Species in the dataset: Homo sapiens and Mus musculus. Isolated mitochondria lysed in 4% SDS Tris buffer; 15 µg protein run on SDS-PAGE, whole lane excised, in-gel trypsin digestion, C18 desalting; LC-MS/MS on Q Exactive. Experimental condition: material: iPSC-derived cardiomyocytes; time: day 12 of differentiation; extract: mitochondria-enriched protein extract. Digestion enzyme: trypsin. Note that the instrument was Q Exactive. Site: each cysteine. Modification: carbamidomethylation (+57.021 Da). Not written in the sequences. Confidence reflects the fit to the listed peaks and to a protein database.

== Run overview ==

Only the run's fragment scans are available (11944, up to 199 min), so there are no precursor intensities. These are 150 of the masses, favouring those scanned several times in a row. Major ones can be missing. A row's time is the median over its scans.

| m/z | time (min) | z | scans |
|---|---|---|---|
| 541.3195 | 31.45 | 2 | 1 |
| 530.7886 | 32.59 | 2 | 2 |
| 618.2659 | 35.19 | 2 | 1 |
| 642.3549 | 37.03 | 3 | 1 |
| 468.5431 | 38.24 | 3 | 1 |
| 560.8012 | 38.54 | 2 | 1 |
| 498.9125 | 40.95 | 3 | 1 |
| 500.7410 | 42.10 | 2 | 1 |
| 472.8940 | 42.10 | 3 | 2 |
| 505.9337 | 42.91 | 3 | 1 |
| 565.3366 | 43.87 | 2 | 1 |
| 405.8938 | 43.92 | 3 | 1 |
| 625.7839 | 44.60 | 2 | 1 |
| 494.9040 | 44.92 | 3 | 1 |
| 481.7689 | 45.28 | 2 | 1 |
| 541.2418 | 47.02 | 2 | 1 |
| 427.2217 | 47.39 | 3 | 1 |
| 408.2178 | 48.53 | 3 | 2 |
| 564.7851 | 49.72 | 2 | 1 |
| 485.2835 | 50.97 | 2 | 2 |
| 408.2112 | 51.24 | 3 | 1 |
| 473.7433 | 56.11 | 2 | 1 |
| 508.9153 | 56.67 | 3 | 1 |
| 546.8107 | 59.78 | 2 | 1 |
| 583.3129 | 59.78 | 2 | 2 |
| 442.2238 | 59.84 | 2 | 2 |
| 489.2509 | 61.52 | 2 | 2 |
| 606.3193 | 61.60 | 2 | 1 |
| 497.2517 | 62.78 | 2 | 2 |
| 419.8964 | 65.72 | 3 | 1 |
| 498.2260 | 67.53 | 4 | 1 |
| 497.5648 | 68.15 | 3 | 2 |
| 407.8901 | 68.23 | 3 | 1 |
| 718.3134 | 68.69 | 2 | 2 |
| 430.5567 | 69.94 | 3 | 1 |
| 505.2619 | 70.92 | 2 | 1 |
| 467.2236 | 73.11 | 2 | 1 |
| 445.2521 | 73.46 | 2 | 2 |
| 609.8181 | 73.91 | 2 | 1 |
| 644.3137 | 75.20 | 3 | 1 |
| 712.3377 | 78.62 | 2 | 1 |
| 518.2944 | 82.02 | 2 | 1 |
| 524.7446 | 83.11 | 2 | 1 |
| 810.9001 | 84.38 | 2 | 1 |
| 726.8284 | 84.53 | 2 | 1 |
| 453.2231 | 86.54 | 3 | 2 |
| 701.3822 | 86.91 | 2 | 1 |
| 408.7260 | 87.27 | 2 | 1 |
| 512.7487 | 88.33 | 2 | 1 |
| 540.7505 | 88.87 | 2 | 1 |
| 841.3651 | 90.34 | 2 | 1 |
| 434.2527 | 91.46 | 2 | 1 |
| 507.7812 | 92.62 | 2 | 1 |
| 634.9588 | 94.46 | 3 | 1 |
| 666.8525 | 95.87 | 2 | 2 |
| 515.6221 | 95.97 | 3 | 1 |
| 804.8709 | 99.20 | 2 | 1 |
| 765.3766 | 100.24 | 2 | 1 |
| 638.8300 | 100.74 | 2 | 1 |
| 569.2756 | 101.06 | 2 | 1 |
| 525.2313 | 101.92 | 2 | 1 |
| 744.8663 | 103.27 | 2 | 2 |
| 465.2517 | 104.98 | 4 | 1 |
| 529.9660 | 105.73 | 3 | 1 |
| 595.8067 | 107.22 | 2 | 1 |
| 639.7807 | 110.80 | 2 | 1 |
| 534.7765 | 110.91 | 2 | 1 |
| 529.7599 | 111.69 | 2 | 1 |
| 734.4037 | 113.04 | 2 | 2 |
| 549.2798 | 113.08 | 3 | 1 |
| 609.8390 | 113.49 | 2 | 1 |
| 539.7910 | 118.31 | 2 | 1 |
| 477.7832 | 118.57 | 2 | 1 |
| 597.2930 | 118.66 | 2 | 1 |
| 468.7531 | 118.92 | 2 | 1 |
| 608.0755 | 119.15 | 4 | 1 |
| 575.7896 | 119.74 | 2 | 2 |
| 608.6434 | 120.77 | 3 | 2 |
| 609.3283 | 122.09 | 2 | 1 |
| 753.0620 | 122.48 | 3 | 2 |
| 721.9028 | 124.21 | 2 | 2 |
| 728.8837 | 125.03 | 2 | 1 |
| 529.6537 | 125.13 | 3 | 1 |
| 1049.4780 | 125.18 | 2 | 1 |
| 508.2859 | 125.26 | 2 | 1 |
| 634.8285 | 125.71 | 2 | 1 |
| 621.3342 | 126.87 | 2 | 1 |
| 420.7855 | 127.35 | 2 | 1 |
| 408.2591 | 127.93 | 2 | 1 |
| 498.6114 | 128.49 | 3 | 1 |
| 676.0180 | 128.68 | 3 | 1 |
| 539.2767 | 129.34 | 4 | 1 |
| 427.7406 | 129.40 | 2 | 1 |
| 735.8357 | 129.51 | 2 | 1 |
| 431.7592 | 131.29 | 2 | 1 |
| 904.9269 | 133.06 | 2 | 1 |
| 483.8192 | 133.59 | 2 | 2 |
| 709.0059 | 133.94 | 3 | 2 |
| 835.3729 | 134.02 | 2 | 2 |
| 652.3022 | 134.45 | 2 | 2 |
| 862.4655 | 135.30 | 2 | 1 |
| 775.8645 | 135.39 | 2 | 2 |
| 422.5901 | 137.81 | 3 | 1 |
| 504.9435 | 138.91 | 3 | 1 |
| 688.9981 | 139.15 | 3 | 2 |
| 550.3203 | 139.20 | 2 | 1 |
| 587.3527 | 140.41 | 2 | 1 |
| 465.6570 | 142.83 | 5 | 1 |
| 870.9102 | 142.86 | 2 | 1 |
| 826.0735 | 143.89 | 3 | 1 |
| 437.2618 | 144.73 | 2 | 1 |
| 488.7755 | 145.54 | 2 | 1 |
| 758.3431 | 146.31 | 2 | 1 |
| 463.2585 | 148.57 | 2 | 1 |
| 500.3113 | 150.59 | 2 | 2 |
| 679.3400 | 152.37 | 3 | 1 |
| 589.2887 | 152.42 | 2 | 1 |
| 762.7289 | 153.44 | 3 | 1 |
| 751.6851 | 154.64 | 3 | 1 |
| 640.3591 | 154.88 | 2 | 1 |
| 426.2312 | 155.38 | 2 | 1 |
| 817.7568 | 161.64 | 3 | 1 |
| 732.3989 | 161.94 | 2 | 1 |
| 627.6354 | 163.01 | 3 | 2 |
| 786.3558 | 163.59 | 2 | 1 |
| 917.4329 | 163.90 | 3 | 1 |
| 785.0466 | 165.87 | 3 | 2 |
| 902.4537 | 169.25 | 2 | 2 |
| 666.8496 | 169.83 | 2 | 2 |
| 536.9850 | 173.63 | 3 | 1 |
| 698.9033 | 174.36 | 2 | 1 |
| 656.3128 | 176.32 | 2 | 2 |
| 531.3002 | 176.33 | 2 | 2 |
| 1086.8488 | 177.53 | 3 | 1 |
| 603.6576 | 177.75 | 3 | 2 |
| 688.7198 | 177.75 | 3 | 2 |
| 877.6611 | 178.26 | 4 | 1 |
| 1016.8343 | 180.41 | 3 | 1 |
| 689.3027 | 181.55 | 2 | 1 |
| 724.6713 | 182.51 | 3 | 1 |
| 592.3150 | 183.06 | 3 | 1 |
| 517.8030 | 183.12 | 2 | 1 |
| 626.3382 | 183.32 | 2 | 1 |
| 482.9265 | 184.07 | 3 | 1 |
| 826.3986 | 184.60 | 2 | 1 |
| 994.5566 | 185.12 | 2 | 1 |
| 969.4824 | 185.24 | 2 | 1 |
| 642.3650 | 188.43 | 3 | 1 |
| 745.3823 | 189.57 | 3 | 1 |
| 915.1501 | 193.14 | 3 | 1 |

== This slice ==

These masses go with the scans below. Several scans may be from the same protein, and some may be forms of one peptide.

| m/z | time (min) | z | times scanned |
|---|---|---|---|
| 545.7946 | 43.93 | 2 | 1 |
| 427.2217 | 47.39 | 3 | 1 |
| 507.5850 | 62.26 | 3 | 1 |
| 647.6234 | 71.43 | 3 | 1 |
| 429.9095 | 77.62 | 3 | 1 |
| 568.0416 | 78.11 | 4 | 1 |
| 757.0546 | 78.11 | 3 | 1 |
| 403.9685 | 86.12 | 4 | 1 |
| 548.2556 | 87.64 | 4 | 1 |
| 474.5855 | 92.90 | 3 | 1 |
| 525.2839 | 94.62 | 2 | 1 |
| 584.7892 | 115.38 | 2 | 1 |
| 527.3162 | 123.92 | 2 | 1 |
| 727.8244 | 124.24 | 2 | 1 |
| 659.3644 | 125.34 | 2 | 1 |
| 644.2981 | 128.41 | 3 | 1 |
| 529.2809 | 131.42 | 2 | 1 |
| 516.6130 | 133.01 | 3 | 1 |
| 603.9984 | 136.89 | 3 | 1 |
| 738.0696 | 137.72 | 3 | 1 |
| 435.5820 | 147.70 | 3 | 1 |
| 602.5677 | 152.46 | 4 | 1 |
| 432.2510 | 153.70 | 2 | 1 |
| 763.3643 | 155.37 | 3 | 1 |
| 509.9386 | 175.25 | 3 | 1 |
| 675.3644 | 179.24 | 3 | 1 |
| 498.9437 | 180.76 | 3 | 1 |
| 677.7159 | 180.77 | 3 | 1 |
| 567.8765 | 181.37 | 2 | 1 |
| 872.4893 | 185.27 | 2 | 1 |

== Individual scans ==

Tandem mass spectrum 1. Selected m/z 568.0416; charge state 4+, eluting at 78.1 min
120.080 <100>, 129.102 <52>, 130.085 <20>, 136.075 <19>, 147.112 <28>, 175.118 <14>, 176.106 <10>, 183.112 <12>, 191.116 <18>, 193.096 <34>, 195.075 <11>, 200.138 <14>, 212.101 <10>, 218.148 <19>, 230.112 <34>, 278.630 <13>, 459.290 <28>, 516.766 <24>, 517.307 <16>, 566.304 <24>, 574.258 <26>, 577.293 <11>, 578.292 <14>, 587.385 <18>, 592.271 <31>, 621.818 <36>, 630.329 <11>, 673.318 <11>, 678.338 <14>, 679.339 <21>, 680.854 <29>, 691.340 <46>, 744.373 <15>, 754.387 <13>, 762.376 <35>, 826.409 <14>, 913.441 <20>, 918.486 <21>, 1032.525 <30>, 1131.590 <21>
Rank 1: KTCTTVAFTQVNSEDKGALAK
Reliability: almost certain
Source protein: Large ribosomal subunit protein eL8 (RPL7A, P62424)
Fragment annotation: 147.112 (y1) | 218.148 (y2) | 459.290 (y5) | 587.385 (y6) | 918.486 (y9) | 1032.525 (y10) | 516.766 (y10++) | 1131.590 (y11) | 566.304 (y11++) | 630.329 (y12++) | 680.854 (y13++) | 754.387 (y14++) | 592.271 (b5) | 691.340 (b6) | 762.376 (b7) | 129.102 (y1-H2O) | 130.085 (y1-NH3) | 200.138 (y2-H2O) | 621.818 (y12-NH3++) | 574.258 (b5-H2O) | 744.373 (b7-H2O) | 212.101 (TQ-H2O internal) | 230.112 (TQ internal) | 120.080 (imm(F))

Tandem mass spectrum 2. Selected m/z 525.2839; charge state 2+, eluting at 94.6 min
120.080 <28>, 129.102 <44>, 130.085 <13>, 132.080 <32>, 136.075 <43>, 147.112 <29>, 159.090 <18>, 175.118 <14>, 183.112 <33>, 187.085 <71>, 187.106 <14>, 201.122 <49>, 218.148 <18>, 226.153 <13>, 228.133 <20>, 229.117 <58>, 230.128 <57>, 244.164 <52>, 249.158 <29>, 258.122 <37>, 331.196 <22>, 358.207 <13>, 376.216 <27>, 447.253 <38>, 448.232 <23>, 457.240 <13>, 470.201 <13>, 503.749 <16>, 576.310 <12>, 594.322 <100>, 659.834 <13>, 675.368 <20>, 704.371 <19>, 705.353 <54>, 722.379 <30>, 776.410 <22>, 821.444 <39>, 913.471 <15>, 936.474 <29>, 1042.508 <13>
Rank 1: LDVQFAGTAK
Reliability: almost certain
Source protein: Filamin-C (FLNC, Q14315)
Fragment annotation: 147.112 (y1) | 218.148 (y2) | 376.216 (y4) | 447.253 (y5) | 594.322 (y6) | 722.379 (y7) | 821.444 (y8) | 936.474 (y9) | 229.117 (b2) | 129.102 (y1-H2O) | 130.085 (y1-NH3) | 358.207 (y4-H2O) | 576.310 (y6-H2O) | 704.371 (y7-H2O) | 705.353 (y7-NH3) | 201.122 (a2) | 228.133 (VQ internal) | 120.080 (imm(F))

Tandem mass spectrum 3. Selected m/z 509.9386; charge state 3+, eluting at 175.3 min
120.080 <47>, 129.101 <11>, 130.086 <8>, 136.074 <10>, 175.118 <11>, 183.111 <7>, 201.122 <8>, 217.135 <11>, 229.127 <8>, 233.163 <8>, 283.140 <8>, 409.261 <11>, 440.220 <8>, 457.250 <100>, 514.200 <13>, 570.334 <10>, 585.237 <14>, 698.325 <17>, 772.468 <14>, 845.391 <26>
Rank 1: DNHFAIFIIPQGR
Reliability: almost certain
Source protein: eEF1A lysine and N-terminal methyltransferase (Mettl13, Q91YR5, Mus musculus)
Fragment annotation: 175.118 (y1) | 457.250 (y4) | 229.127 (y4++) | 570.334 (y5) | 514.200 (b4) | 585.237 (b5) | 698.325 (b6) | 845.391 (b7) | 440.220 (y4-NH3) | 283.140 (PQG internal) | 120.080 (imm(F))

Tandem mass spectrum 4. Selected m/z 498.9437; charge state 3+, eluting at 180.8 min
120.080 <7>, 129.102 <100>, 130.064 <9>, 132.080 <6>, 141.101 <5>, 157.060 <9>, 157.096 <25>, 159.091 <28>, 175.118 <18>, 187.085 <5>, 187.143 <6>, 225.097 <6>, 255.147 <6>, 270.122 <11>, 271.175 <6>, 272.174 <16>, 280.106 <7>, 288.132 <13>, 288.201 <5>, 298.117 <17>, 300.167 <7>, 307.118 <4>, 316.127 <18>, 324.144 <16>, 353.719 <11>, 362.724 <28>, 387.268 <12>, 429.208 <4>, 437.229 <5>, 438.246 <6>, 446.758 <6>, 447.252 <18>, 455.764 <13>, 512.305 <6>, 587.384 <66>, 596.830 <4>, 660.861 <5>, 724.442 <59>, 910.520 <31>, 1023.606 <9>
Rank 1: GVEWLWHSIVIR
Reliability: almost certain
Source protein: Plakophilin-2 (PKP2, Q99959)
Fragment annotation: 175.118 (y1) | 288.201 (y2) | 387.268 (y3) | 587.384 (y5) | 724.442 (y6) | 362.724 (y6++) | 910.520 (y7) | 455.764 (y7++) | 1023.606 (y8) | 512.305 (y8++) | 157.096 (b2) | 660.861 (b11++) | 271.175 (y2-NH3) | 353.719 (y6-H2O++) | 446.758 (y7-H2O++) | 447.252 (y7-NH3++) | 596.830 (y9-NH3++) | 129.102 (a2) | 225.097 (HS internal) | 272.174 (WL-CO internal) | 288.132 (EW-CO internal) | 298.117 (EW-H2O internal) | 300.167 (WL internal) | 316.127 (EW internal) | 324.144 (WH internal) | 429.208 (EWL internal) | 437.229 (LWH internal) | 159.091 (imm(W))

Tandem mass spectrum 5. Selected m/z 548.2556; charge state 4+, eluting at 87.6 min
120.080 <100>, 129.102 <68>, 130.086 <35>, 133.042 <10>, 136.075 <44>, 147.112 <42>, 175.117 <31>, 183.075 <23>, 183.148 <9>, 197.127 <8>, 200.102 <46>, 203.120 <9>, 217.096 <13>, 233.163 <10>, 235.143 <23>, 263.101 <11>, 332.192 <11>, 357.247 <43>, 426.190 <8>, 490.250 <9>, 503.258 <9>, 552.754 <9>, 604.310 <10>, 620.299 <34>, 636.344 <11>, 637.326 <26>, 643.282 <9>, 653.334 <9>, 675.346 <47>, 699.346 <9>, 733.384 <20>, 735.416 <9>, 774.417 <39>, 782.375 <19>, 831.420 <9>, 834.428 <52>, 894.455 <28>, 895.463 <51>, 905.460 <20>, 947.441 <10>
Rank 1: KCHFCQSISHMVASCPLK
Reliability: highly likely
Source protein: Protein lin-28 homolog A (LIN28A, Q9H9Z2)
Fragment annotation: 147.112 (y1) | 357.247 (y3) | 604.310 (y5) | 675.346 (y6) | 774.417 (y7) | 905.460 (y8) | 426.190 (b3) | 643.282 (b10++) | 129.102 (y1-H2O) | 130.086 (y1-NH3) | 120.080 (imm(F)) | 133.042 (imm(C(cam)))

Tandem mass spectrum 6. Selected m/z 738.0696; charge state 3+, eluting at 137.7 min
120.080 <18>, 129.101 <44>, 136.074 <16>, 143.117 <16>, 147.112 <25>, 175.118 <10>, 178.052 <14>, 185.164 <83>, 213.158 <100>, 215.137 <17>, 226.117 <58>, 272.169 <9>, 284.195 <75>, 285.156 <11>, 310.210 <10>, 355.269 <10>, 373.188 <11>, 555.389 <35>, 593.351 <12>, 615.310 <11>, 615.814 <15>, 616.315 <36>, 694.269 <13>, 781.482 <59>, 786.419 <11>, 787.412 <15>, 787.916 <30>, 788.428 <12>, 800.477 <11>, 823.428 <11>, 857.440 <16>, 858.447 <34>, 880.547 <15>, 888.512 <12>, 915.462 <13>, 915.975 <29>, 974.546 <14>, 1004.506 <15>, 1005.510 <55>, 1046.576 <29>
Rank 1: VLAVNAAGESDPAHVPEPVLVK
Reliability: highly likely
Source protein: Titin (TTN, Q8WZ42)
Fragment annotation: 147.112 (y1) | 555.389 (y5) | 781.482 (y7) | 880.547 (y8) | 593.351 (y11++) | 787.412 (y15++) | 858.447 (y17++) | 915.462 (y18++) | 213.158 (b2) | 284.195 (b3) | 129.101 (y1-H2O) | 185.164 (a2) | 285.156 (AVN internal) | 310.210 (PVL internal)

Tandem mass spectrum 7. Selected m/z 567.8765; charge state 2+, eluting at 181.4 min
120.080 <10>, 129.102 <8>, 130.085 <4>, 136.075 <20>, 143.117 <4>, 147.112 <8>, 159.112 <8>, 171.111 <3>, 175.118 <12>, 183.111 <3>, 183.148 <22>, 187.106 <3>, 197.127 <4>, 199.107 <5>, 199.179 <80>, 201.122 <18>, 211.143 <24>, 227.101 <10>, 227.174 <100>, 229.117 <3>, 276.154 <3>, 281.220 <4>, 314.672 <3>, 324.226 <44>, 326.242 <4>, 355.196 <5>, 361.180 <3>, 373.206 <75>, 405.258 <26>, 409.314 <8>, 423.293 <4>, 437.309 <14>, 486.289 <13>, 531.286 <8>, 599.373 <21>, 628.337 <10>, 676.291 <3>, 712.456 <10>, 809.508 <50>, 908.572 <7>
Rank 1: LLVPILLPEK
Reliability: almost certain
Source protein: Mannose-P-dolichol utilization defect 1 protein (MPDU1, O75352)
Fragment annotation: 147.112 (y1) | 276.154 (y2) | 373.206 (y3) | 486.289 (y4) | 599.373 (y5) | 712.456 (y6) | 809.508 (y7) | 405.258 (y7++) | 908.572 (y8) | 227.174 (b2) | 326.242 (b3) | 423.293 (b4) | 129.102 (y1-H2O) | 130.085 (y1-NH3) | 355.196 (y3-H2O) | 199.179 (a2) | 183.148 (PI-CO internal) | 197.127 (VP internal) | 199.107 (PE-CO internal) | 211.143 (PI internal) | 227.101 (PE internal) | 324.226 (PIL internal) | 437.309 (PILL internal)

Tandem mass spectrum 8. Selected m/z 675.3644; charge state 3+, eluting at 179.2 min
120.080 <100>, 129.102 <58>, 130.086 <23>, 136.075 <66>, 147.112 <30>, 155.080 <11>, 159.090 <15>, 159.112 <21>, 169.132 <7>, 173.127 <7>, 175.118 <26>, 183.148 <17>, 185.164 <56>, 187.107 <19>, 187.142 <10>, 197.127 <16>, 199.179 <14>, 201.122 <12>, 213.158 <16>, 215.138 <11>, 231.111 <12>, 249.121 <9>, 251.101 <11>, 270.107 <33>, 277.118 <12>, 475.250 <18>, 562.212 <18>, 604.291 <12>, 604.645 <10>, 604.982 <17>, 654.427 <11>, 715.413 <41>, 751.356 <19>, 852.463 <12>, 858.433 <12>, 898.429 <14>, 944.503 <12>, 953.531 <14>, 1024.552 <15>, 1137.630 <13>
Rank 1: VLPGDYEILATHPTWALK
Reliability: highly likely
Source protein: BOS complex subunit NOMO1 (NOMO1, Q15155) (or a close relative)
Fragment annotation: 147.112 (y1) | 715.413 (y6) | 852.463 (y7) | 953.531 (y8) | 1024.552 (y9) | 1137.630 (y10) | 604.645 (y16+++) | 213.158 (b2) | 129.102 (y1-H2O) | 130.086 (y1-NH3) | 185.164 (a2) | 270.107 (PGD internal) | 562.212 (PGDYE internal) | 136.075 (imm(Y)) | 159.090 (imm(W)) | 604.982 (y16+++ iso1)

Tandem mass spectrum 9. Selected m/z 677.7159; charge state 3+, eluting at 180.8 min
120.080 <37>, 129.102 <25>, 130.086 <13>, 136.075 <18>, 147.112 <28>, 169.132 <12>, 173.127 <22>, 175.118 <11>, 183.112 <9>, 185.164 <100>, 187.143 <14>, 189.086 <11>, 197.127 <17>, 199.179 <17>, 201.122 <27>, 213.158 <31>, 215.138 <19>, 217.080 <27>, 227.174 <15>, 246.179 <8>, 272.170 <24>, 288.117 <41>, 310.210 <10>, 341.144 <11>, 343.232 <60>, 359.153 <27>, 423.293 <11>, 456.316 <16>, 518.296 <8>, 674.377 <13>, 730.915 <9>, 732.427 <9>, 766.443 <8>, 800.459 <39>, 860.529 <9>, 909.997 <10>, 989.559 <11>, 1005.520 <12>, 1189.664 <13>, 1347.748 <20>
Rank 1: VLSEAAISASLEKFEIPVK
Reliability: almost certain
Source protein: Fatty acid CoA ligase Acsl3 (ACSL3, O95573)
Fragment annotation: 147.112 (y1) | 246.179 (y2) | 343.232 (y3) | 456.316 (y4) | 732.427 (y6) | 860.529 (y7) | 989.559 (y8) | 1189.664 (y10) | 1347.748 (y12) | 674.377 (y12++) | 730.915 (y13++) | 766.443 (y14++) | 909.997 (y17++) | 213.158 (b2) | 129.102 (y1-H2O) | 130.086 (y1-NH3) | 185.164 (a2) | 169.132 (PV-CO internal) | 173.127 (LS-CO internal) | 183.112 (LS-H2O internal) | 189.086 (SE-CO internal) | 197.127 (PV internal) | 201.122 (LS internal) | 217.080 (SE internal) | 288.117 (SEA internal) | 310.210 (IPV internal) | 359.153 (SEAA internal) | 518.296 (LEKF internal) | 120.080 (imm(F))

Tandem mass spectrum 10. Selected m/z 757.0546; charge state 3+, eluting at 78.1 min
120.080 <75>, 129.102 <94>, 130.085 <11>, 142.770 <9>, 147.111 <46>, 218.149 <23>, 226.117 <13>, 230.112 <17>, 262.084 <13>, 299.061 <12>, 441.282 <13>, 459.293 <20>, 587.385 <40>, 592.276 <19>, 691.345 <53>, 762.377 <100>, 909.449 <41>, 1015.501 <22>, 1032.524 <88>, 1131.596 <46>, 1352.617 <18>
Same neutral mass as scan 1, in a different charge state and at about the same time. The peaks in common include scan 1's b6, b7, y1, y2, y5, y6, y10 and y11.
Rank 1: KTCTTVAFTQVNSEDKGALAK
Reliability: almost certain
Source protein: Large ribosomal subunit protein eL8 (RPL7A, P62424)
Fragment annotation: 147.111 (y1) | 218.149 (y2) | 459.293 (y5) | 587.385 (y6) | 1032.524 (y10) | 1131.596 (y11) | 592.276 (b5) | 691.345 (b6) | 762.377 (b7) | 909.449 (b8) | 129.102 (y1-H2O) | 130.085 (y1-NH3) | 1015.501 (y10-NH3) | 230.112 (TQ internal) | 262.084 (TC internal) | 120.080 (imm(F))

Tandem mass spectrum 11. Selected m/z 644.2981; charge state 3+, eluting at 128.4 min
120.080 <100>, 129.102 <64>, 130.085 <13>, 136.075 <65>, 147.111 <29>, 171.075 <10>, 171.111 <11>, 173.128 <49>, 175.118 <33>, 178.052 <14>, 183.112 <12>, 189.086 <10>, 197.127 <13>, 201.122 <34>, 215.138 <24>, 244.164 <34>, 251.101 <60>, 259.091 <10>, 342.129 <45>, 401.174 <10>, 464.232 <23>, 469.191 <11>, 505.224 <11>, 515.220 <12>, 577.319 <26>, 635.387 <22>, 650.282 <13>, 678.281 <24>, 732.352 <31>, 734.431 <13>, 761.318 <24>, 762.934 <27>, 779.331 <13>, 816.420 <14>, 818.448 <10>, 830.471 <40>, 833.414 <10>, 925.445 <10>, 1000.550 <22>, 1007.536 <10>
Rank 1: REDGGYTFTATPEDFPK
Reliability: almost certain
Source protein: Transducin beta-like protein 2 (TBL2, Q9Y4P3)
Fragment annotation: 147.111 (y1) | 244.164 (y2) | 732.352 (y6) | 833.414 (y7) | 401.174 (b3) | 515.220 (b5) | 678.281 (b6) | 779.331 (b7) | 129.102 (y1-H2O) | 130.085 (y1-NH3) | 761.318 (b7-H2O) | 505.224 (b9-H2O++) | 650.282 (a6) | 342.129 (PED internal) | 120.080 (imm(F)) | 136.075 (imm(Y))

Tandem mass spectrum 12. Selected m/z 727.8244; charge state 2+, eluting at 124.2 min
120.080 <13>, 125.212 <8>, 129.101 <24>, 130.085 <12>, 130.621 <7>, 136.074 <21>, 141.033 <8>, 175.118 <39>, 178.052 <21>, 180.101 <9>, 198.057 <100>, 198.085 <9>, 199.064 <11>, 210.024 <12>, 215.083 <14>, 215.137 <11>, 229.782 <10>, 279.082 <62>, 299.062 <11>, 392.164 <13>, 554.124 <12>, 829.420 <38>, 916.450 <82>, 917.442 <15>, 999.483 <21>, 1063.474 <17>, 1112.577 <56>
Rank 1: M[+15.9949]MLM[+15.9949]STATAFYR
Reliability: about even
Close rivals: MM[+15.9949]LM[+15.9949]STATAFYR, less likely
The doubt is over which residue is modified.
Source protein: Microsomal glutathione S-transferase 1 (MGST1, P10620)
Fragment annotation (best match): 175.118 (y1) | 829.420 (y7) | 916.450 (y8) | 1063.474 (y9) | 279.082 (b2) | 392.164 (b3) | 999.483 (y9-CH4SO) | 215.083 (b2-CH4SO) | 120.080 (imm(F)) | 136.074 (imm(Y))

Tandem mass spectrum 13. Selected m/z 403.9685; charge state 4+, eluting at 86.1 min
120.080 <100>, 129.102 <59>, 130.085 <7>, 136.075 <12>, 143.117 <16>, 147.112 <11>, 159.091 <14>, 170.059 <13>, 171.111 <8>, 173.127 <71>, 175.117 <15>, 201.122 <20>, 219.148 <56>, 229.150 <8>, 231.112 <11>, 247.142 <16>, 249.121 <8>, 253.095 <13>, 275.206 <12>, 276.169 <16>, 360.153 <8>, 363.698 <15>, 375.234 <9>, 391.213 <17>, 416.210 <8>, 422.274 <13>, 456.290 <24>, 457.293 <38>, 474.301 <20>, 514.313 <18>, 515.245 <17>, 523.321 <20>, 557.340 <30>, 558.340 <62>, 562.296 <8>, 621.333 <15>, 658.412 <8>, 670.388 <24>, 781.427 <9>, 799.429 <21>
Rank 1: SLKEGEAVEFTFKK
Reliability: almost certain
Source protein: Protein lin-28 homolog A (LIN28A, Q9H9Z2)
Fragment annotation: 147.112 (y1) | 275.206 (y2) | 422.274 (y3) | 523.321 (y4) | 670.388 (y5) | 799.429 (y6) | 201.122 (b2) | 129.102 (y1-H2O) | 130.085 (y1-NH3) | 781.427 (y6-H2O) | 391.213 (y6-H2O++) | 173.127 (a2) | 120.080 (imm(F))

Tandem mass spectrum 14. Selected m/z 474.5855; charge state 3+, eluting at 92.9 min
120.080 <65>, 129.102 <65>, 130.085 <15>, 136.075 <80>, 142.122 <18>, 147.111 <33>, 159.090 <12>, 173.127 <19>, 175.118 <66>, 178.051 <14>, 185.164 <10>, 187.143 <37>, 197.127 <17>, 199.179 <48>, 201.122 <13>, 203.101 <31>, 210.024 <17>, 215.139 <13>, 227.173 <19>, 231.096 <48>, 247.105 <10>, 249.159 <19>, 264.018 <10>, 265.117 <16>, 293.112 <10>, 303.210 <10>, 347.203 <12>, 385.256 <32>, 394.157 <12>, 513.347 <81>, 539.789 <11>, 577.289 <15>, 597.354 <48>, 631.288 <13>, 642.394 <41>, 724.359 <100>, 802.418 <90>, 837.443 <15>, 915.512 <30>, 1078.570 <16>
Rank 1: ITEYLCEPLRK
Reliability: almost certain
Source protein: AP-2 complex subunit beta (AP2B1, P63010) (or a close relative)
Fragment annotation: 147.111 (y1) | 303.210 (y2) | 513.347 (y4) | 642.394 (y5) | 802.418 (y6) | 915.512 (y7) | 1078.570 (y8) | 539.789 (y8++) | 215.139 (b2) | 129.102 (y1-H2O) | 130.085 (y1-NH3) | 197.127 (b2-H2O) | 187.143 (a2) | 394.157 (TEY internal) | 136.075 (imm(Y))

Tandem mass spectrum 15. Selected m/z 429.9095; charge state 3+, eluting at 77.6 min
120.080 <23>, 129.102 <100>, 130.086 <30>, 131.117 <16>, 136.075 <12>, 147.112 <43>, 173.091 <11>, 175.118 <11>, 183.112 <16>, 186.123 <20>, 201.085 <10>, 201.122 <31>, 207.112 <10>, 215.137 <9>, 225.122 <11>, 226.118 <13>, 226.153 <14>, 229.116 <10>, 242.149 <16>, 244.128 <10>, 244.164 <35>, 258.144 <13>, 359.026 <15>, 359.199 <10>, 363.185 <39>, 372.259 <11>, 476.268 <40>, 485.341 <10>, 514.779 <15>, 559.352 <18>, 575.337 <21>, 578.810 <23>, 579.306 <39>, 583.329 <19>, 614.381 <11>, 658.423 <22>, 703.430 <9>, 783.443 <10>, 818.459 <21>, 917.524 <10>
Rank 1: LQEELAKLSEK
Reliability: almost certain
Source protein: GRIP1-associated protein 1 (GRIPAP1, Q4V328)
Fragment annotation: 147.112 (y1) | 363.185 (y3) | 476.268 (y4) | 917.524 (y8) | 242.149 (b2) | 129.102 (y1-H2O) | 130.086 (y1-NH3) | 258.144 (y2-H2O) | 173.091 (y3-H2O++) | 514.779 (y9-H2O++) | 578.810 (y10-H2O++) | 579.306 (y10-NH3++) | 225.122 (b2-NH3)

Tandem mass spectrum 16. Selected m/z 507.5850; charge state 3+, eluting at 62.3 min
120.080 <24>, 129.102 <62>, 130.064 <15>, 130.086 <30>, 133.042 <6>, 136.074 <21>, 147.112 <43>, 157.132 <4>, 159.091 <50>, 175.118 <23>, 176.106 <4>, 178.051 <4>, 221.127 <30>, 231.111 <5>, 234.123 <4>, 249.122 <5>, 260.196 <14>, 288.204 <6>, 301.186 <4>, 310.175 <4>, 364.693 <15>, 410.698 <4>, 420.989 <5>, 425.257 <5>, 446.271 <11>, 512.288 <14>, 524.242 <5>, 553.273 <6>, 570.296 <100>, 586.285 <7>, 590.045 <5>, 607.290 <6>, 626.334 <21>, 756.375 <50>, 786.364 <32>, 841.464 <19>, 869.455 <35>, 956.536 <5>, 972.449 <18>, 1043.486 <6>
Rank 1: KTFTAWCNSHLR
Reliability: almost certain
Source protein: Alpha-actinin-1 (ACTN1, P12814) (or a close relative)
Fragment annotation: 175.118 (y1) | 288.204 (y2) | 425.257 (y3) | 512.288 (y4) | 626.334 (y5) | 786.364 (y6) | 972.449 (y7) | 1043.486 (y8) | 120.080 (imm(F)) | 133.042 (imm(C(cam))) | 159.091 (imm(W))

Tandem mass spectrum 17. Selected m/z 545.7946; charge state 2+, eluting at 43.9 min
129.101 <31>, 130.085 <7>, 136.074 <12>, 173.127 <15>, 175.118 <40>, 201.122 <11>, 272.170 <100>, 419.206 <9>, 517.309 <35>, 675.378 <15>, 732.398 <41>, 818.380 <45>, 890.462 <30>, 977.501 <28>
Rank 1: LSGTGSAGATIR
Reliability: almost certain
Source protein: Phosphoglucomutase-1 (PGM1, P36871)
Fragment annotation: 175.118 (y1) | 517.309 (y5) | 675.378 (y7) | 732.398 (y8) | 890.462 (y10) | 977.501 (y11) | 201.122 (b2) | 173.127 (a2)

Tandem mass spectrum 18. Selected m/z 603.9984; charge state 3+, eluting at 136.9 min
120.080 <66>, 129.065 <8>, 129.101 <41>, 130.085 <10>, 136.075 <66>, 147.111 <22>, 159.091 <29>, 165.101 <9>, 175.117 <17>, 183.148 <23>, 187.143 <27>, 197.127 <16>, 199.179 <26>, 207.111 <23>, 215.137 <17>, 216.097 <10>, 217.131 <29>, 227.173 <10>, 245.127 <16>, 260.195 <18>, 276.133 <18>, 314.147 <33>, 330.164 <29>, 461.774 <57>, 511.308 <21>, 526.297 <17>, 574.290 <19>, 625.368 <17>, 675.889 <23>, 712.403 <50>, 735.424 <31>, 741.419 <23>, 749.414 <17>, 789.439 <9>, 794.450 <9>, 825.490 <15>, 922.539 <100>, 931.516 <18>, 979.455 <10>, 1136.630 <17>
Rank 1: AGSPFTIDVPISGRPAPK
Reliability: almost certain
Source protein: Titin (TTN, Q8WZ42)
Fragment annotation: 147.111 (y1) | 625.368 (y6) | 712.403 (y7) | 825.490 (y8) | 922.539 (y9) | 461.774 (y9++) | 511.308 (y10++) | 1136.630 (y11) | 675.889 (y13++) | 749.414 (y14++) | 129.065 (b2) | 216.097 (b3) | 129.101 (y1-H2O) | 130.085 (y1-NH3) | 789.439 (y15-NH3++) | 187.143 (TI-CO internal) | 197.127 (VP internal) | 215.137 (TI internal) | 217.131 (PF-CO internal) | 245.127 (PF internal) | 330.164 (TID internal) | 120.080 (imm(F))

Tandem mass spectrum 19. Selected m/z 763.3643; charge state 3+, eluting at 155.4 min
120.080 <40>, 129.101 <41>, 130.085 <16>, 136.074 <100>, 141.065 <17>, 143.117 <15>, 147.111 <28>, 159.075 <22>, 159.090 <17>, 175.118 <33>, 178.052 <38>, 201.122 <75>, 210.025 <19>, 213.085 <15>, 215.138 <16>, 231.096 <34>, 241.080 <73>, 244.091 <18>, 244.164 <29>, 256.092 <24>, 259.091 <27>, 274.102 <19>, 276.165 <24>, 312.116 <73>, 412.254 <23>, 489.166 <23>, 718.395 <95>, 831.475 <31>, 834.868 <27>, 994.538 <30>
Rank 1: not identified

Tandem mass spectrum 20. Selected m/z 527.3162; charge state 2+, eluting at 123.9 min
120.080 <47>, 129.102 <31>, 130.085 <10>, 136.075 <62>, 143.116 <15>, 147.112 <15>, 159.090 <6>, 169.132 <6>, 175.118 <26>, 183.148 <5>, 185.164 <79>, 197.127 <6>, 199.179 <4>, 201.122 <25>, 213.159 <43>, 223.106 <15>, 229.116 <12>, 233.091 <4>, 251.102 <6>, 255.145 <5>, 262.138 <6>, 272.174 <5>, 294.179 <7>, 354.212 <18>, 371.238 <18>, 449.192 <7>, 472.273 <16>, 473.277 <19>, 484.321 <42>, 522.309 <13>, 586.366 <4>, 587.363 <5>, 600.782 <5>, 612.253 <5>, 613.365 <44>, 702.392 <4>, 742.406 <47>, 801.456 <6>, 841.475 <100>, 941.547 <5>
Rank 1: LVVEELPVR
Reliability: almost certain
Source protein: Titin (TTN, Q8WZ42)
Fragment annotation: 175.118 (y1) | 371.238 (y3) | 484.321 (y4) | 613.365 (y5) | 742.406 (y6) | 841.475 (y7) | 213.159 (b2) | 354.212 (y3-NH3) | 185.164 (a2) | 169.132 (PV-CO internal) | 197.127 (PV internal) | 201.122 (VE-CO internal) | 229.116 (VE internal)

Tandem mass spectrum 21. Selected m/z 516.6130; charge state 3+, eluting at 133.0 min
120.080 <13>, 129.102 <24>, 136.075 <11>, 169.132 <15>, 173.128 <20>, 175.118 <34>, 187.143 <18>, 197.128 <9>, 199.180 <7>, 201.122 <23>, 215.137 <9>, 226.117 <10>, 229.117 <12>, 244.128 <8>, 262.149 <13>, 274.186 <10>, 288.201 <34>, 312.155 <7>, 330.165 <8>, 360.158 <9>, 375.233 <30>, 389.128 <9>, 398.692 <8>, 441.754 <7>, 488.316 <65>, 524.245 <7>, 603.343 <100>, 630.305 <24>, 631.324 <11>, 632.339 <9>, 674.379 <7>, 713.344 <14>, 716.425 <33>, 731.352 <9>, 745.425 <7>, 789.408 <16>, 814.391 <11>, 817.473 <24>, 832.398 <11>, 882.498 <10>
Rank 1: EVDSKSQVIEGISR at M+1
Reliability: about even
Close rivals: TVCIRDSQSILVR at M+1, less likely
More than one sequence is compatible with the scan.
Source protein: Phosphofurin acidic cluster sorting protein 1 (PACS1, Q6VY07), if the peptide is right
Fragment annotation (best match): 175.118 (y1) | 262.149 (y2) | 375.233 (y3) | 674.379 (y6) | 229.117 (b2) | 201.122 (a2)

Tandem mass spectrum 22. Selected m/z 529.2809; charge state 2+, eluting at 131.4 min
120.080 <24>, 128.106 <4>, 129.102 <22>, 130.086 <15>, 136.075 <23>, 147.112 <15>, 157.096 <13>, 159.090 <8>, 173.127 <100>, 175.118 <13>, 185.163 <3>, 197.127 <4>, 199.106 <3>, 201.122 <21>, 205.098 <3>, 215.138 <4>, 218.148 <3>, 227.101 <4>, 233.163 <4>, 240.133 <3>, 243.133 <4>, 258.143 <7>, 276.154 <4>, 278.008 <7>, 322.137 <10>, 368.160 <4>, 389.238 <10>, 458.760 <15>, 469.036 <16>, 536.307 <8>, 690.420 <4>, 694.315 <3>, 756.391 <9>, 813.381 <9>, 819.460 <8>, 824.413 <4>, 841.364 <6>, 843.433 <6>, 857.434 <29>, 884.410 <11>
Rank 1: SITGYFLEK
Reliability: almost certain
Source protein: Titin (TTN, Q8WZ42)
Fragment annotation: 147.112 (y1) | 276.154 (y2) | 389.238 (y3) | 536.307 (y4) | 756.391 (y6) | 857.434 (y7) | 201.122 (b2) | 129.102 (y1-H2O) | 130.086 (y1-NH3) | 258.143 (y2-H2O) | 173.127 (a2) | 197.127 (IT-H2O internal) | 215.138 (IT internal) | 243.133 (LE internal) | 322.137 (TGY internal) | 368.160 (GYF internal) | 120.080 (imm(F)) | 136.075 (imm(Y))

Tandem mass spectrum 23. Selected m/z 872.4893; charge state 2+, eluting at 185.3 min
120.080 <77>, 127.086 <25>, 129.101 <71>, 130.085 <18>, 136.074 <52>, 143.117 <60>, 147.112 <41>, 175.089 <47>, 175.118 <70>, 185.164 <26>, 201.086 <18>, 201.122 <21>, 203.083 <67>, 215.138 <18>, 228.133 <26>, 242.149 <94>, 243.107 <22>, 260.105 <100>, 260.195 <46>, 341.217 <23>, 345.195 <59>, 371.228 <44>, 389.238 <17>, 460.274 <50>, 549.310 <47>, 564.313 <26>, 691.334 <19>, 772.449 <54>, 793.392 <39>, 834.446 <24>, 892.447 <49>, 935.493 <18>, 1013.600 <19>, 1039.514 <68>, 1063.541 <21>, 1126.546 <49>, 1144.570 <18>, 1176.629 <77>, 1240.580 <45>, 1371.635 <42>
Rank 1: LVQNIIQTAVDQFVR
Reliability: almost certain
Source protein: A-kinase anchor protein 12 (AKAP12, Q02952)
Fragment annotation: 175.118 (y1) | 549.310 (y4) | 834.446 (y7) | 935.493 (y8) | 1063.541 (y9) | 1176.629 (y10) | 341.217 (b3) | 185.164 (a2) | 120.080 (imm(F))

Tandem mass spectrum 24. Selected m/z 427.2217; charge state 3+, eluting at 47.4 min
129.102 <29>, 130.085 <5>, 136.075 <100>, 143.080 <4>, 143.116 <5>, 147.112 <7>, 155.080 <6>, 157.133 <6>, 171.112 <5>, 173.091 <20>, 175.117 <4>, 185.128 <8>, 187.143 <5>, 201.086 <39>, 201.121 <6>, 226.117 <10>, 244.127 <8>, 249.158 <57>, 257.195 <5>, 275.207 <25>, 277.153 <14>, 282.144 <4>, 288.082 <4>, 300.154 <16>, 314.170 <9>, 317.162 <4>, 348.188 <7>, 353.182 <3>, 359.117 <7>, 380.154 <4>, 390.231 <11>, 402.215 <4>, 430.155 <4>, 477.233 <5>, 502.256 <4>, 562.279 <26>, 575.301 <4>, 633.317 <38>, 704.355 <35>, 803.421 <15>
Rank 1: YLAEVAAGDDKK
Reliability: almost certain
Source protein: 14-3-3 protein zeta/delta (YWHAZ, P63104)
Fragment annotation: 147.112 (y1) | 275.207 (y2) | 390.231 (y3) | 562.279 (y5) | 633.317 (y6) | 317.162 (y6++) | 704.355 (y7) | 803.421 (y8) | 402.215 (y8++) | 502.256 (y10++) | 277.153 (b2) | 348.188 (b3) | 477.233 (b4) | 129.102 (y1-H2O) | 130.085 (y1-NH3) | 257.195 (y2-H2O) | 244.127 (y4-H2O++) | 249.158 (a2) | 143.080 (AA internal) | 143.116 (VA-CO internal) | 157.133 (LA-CO internal) | 171.112 (VA internal) | 173.091 (AE-CO internal) | 185.128 (LA internal) | 201.086 (AE internal) | 282.144 (AEV-H2O internal) | 288.082 (GDD internal) | 300.154 (AEV internal) | 314.170 (LAE internal) | 359.117 (AGDD internal) | 136.075 (imm(Y))

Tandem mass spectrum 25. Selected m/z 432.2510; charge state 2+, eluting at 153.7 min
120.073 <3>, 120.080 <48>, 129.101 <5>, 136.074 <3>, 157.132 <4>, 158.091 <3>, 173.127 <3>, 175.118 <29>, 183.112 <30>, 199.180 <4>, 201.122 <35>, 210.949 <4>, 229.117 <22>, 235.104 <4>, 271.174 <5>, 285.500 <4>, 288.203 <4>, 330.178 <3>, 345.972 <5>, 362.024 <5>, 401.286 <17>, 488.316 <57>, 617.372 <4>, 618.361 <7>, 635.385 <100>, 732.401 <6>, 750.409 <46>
Rank 1: [+42.0106]-VSFSLLR
Reliability: almost certain
Source protein: Serine hydroxymethyltransferase, mitochondrial (Shmt2, Q9CZN7, Mus musculus)
Fragment annotation: 175.118 (y1) | 288.203 (y2) | 401.286 (y3) | 488.316 (y4) | 635.385 (y5) | 229.117 (b2) | 158.091 (y1-NH3) | 271.174 (y2-NH3) | 617.372 (y5-H2O) | 618.361 (y5-NH3) | 201.122 (a2) | 120.080 (imm(F))

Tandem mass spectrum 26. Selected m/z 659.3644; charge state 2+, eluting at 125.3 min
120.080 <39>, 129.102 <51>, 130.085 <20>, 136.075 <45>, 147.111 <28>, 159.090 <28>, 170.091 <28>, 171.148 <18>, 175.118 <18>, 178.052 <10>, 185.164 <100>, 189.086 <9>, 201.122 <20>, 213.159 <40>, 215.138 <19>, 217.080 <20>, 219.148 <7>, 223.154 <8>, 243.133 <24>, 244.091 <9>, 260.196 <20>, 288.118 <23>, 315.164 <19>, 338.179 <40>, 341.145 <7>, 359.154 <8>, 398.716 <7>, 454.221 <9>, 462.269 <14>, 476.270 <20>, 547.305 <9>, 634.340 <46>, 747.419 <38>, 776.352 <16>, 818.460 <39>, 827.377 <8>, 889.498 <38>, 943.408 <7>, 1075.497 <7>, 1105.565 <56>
Relative to scan 9, the neutral mass is about 713.41 Da lighter. Recurring here: scan 9's b2 and y1. Shifted by that mass: that scan's y12 to 634.340 (y6 here).
Rank 1: VLSEAAISASLEK
Reliability: almost certain
Source protein: Fatty acid CoA ligase Acsl3 (ACSL3, O95573)
Fragment annotation: 147.111 (y1) | 476.270 (y4) | 547.305 (y5) | 634.340 (y6) | 747.419 (y7) | 818.460 (y8) | 889.498 (y9) | 1105.565 (y11) | 213.159 (b2) | 129.102 (y1-H2O) | 130.085 (y1-NH3) | 185.164 (a2) | 189.086 (SE-CO internal) | 201.122 (LS internal) | 215.138 (LE-CO internal) | 217.080 (SE internal) | 243.133 (LE internal) | 288.118 (SEA internal) | 359.154 (SEAA internal)

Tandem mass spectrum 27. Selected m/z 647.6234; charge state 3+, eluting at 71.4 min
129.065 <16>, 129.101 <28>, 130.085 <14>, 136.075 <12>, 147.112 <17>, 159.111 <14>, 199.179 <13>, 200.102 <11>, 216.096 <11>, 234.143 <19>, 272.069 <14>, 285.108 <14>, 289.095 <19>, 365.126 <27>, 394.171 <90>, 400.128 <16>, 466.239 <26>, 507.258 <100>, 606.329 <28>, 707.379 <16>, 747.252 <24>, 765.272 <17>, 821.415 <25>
Rank 1: QCQCTSVGAQNTVICSK
Reliability: almost certain
Source protein: Epithelial cell adhesion molecule (EPCAM, P16422)
Fragment annotation: 147.112 (y1) | 234.143 (y2) | 394.171 (y3) | 507.258 (y4) | 606.329 (y5) | 707.379 (y6) | 821.415 (y7) | 289.095 (b2) | 765.272 (b6) | 129.101 (y1-H2O) | 130.085 (y1-NH3) | 466.239 (y8-H2O++) | 272.069 (b2-NH3) | 400.128 (b3-NH3) | 747.252 (b6-H2O) | 129.065 (GA internal) | 200.102 (AQ internal) | 216.096 (NT internal)

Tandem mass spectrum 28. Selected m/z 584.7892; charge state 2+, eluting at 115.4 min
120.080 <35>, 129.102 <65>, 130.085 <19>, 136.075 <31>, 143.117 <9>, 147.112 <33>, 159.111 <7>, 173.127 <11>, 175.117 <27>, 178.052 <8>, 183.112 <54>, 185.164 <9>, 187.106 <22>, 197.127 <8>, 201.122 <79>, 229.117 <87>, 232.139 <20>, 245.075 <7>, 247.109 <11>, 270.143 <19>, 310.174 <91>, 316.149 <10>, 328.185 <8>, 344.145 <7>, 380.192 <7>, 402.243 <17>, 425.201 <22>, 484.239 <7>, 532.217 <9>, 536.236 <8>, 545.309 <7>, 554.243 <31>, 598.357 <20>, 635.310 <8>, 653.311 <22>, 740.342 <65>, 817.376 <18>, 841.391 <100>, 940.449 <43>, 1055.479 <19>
Rank 1: LDVTSVEDYK
Reliability: almost certain
Source protein: T-complex protein 1 subunit epsilon (CCT5, P48643)
Fragment annotation: 147.112 (y1) | 310.174 (y2) | 425.201 (y3) | 554.243 (y4) | 653.311 (y5) | 740.342 (y6) | 841.391 (y7) | 940.449 (y8) | 1055.479 (y9) | 229.117 (b2) | 328.185 (b3) | 129.102 (y1-H2O) | 130.085 (y1-NH3) | 536.236 (y4-H2O) | 201.122 (a2) | 159.111 (SV-CO internal) | 187.106 (SV internal) | 245.075 (ED internal) | 316.149 (DVT internal) | 344.145 (VED internal) | 136.075 (imm(Y))

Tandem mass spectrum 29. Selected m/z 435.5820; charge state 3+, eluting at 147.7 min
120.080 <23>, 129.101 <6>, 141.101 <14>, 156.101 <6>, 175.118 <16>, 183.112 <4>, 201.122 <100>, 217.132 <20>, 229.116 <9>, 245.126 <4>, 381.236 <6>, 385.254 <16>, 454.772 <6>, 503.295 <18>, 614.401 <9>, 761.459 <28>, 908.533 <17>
Rank 1: DIAPFFTKPLR
Reliability: almost certain
Source protein: Titin (TTN, Q8WZ42)
Fragment annotation: 175.118 (y1) | 385.254 (y3) | 614.401 (y5) | 761.459 (y6) | 381.236 (y6++) | 908.533 (y7) | 454.772 (y7++) | 503.295 (y8++) | 229.116 (b2) | 201.122 (a2) | 217.132 (PF-CO internal) | 245.126 (PF internal) | 120.080 (imm(F))

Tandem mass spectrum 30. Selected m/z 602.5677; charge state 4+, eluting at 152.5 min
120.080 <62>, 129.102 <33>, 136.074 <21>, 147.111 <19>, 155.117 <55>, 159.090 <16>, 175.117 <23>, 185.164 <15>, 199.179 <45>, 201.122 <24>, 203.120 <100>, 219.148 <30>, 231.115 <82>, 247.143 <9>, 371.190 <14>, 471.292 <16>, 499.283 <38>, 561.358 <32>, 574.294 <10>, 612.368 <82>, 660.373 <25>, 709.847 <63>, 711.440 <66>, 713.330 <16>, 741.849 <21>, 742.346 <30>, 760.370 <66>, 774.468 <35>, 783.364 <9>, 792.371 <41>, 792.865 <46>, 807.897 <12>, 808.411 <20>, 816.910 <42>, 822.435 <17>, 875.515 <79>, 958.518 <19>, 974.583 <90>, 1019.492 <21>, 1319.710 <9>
Rank 1: KGDVVIVLTGWRPGSGFTNTM[+15.9949]R
Reliability: highly likely
Source protein: Pyruvate kinase PKM (PKM, P14618)
Fragment annotation: 175.117 (y1) | 713.330 (y12++) | 741.849 (y13++) | 792.371 (y14++) | 499.283 (b5) | 612.368 (b6) | 711.440 (b7) | 574.294 (y5-CH4SO) | 709.847 (y13-CH4SO++) | 760.370 (y14-CH4SO++) | 783.364 (y14-H2O++) | 471.292 (a5) | 371.190 (GDVV internal) | 120.080 (imm(F)) | 159.090 (imm(W)) | 742.346 (y13++ iso1)

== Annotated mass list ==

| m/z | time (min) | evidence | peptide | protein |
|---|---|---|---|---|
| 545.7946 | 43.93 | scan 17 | LSGTGSAGATIR | PGM1 |
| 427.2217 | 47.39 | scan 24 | YLAEVAAGDDKK | YWHAZ |
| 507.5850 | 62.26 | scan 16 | KTFTAWCNSHLR | ACTN1 (or a close relative) |
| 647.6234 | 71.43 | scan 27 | QCQCTSVGAQNTVICSK | EPCAM |
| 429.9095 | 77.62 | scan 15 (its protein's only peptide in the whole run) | LQEELAKLSEK | GRIPAP1 (rests on one peptide) |
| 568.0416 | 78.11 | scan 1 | KTCTTVAFTQVNSEDKGALAK | RPL7A |
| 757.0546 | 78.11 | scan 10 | KTCTTVAFTQVNSEDKGALAK | RPL7A |
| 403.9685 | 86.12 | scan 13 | SLKEGEAVEFTFKK | LIN28A |
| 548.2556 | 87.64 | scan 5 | KCHFCQSISHMVASCPLK | LIN28A |
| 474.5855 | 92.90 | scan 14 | ITEYLCEPLRK | AP2B1 (or a close relative) |
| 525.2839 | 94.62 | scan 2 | LDVQFAGTAK | FLNC |
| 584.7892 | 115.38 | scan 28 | LDVTSVEDYK | CCT5 |
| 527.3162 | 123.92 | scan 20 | LVVEELPVR | TTN |
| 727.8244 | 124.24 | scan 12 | M[+15.9949]MLM[+15.9949]STATAFYR (site uncertain) | MGST1 |
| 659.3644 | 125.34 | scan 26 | VLSEAAISASLEK | ACSL3 |
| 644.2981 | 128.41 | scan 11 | REDGGYTFTATPEDFPK | TBL2 |
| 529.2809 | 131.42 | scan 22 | SITGYFLEK | TTN |
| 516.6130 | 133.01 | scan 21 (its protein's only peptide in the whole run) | EVDSKSQVIEGISR at M+1 (only a guess) | PACS1, if the peptide is right (rests on one peptide) |
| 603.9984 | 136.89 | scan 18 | AGSPFTIDVPISGRPAPK | TTN |
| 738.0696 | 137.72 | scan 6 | VLAVNAAGESDPAHVPEPVLVK | TTN |
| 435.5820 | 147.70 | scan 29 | DIAPFFTKPLR | TTN |
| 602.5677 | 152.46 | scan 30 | KGDVVIVLTGWRPGSGFTNTM[+15.9949]R | PKM |
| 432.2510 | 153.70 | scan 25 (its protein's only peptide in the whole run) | [+42.0106]-VSFSLLR | Shmt2 (rests on one peptide) |
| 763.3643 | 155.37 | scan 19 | unassigned | - |
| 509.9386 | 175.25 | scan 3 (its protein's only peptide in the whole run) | DNHFAIFIIPQGR | Mettl13 (rests on one peptide) |
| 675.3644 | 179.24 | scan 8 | VLPGDYEILATHPTWALK | NOMO1 (or a close relative) |
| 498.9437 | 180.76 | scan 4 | GVEWLWHSIVIR | PKP2 |
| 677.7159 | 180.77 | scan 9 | VLSEAAISASLEKFEIPVK | ACSL3 |
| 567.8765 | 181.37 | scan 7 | LLVPILLPEK | MPDU1 |
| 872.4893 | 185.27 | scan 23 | LVQNIIQTAVDQFVR | AKAP12 |

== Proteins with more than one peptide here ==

- Scans 5 and 13: 2 peptides of Protein lin-28 homolog A (LIN28A, Q9H9Z2). These scans cover residues 86-99 and 160-177 of its 209 residues.
- Scans 6, 18, 20, 22 and 29: 5 peptides of Titin (TTN, Q8WZ42). These scans cover residues 5037-5047, 12132-12140, 18116-18137, 19353-19361 and 29588-29605 of its 34350 residues.
- Scans 9 and 26: 2 peptides of Fatty acid CoA ligase Acsl3 (ACSL3, O95573). These scans cover residues 661-679 of its 720 residues.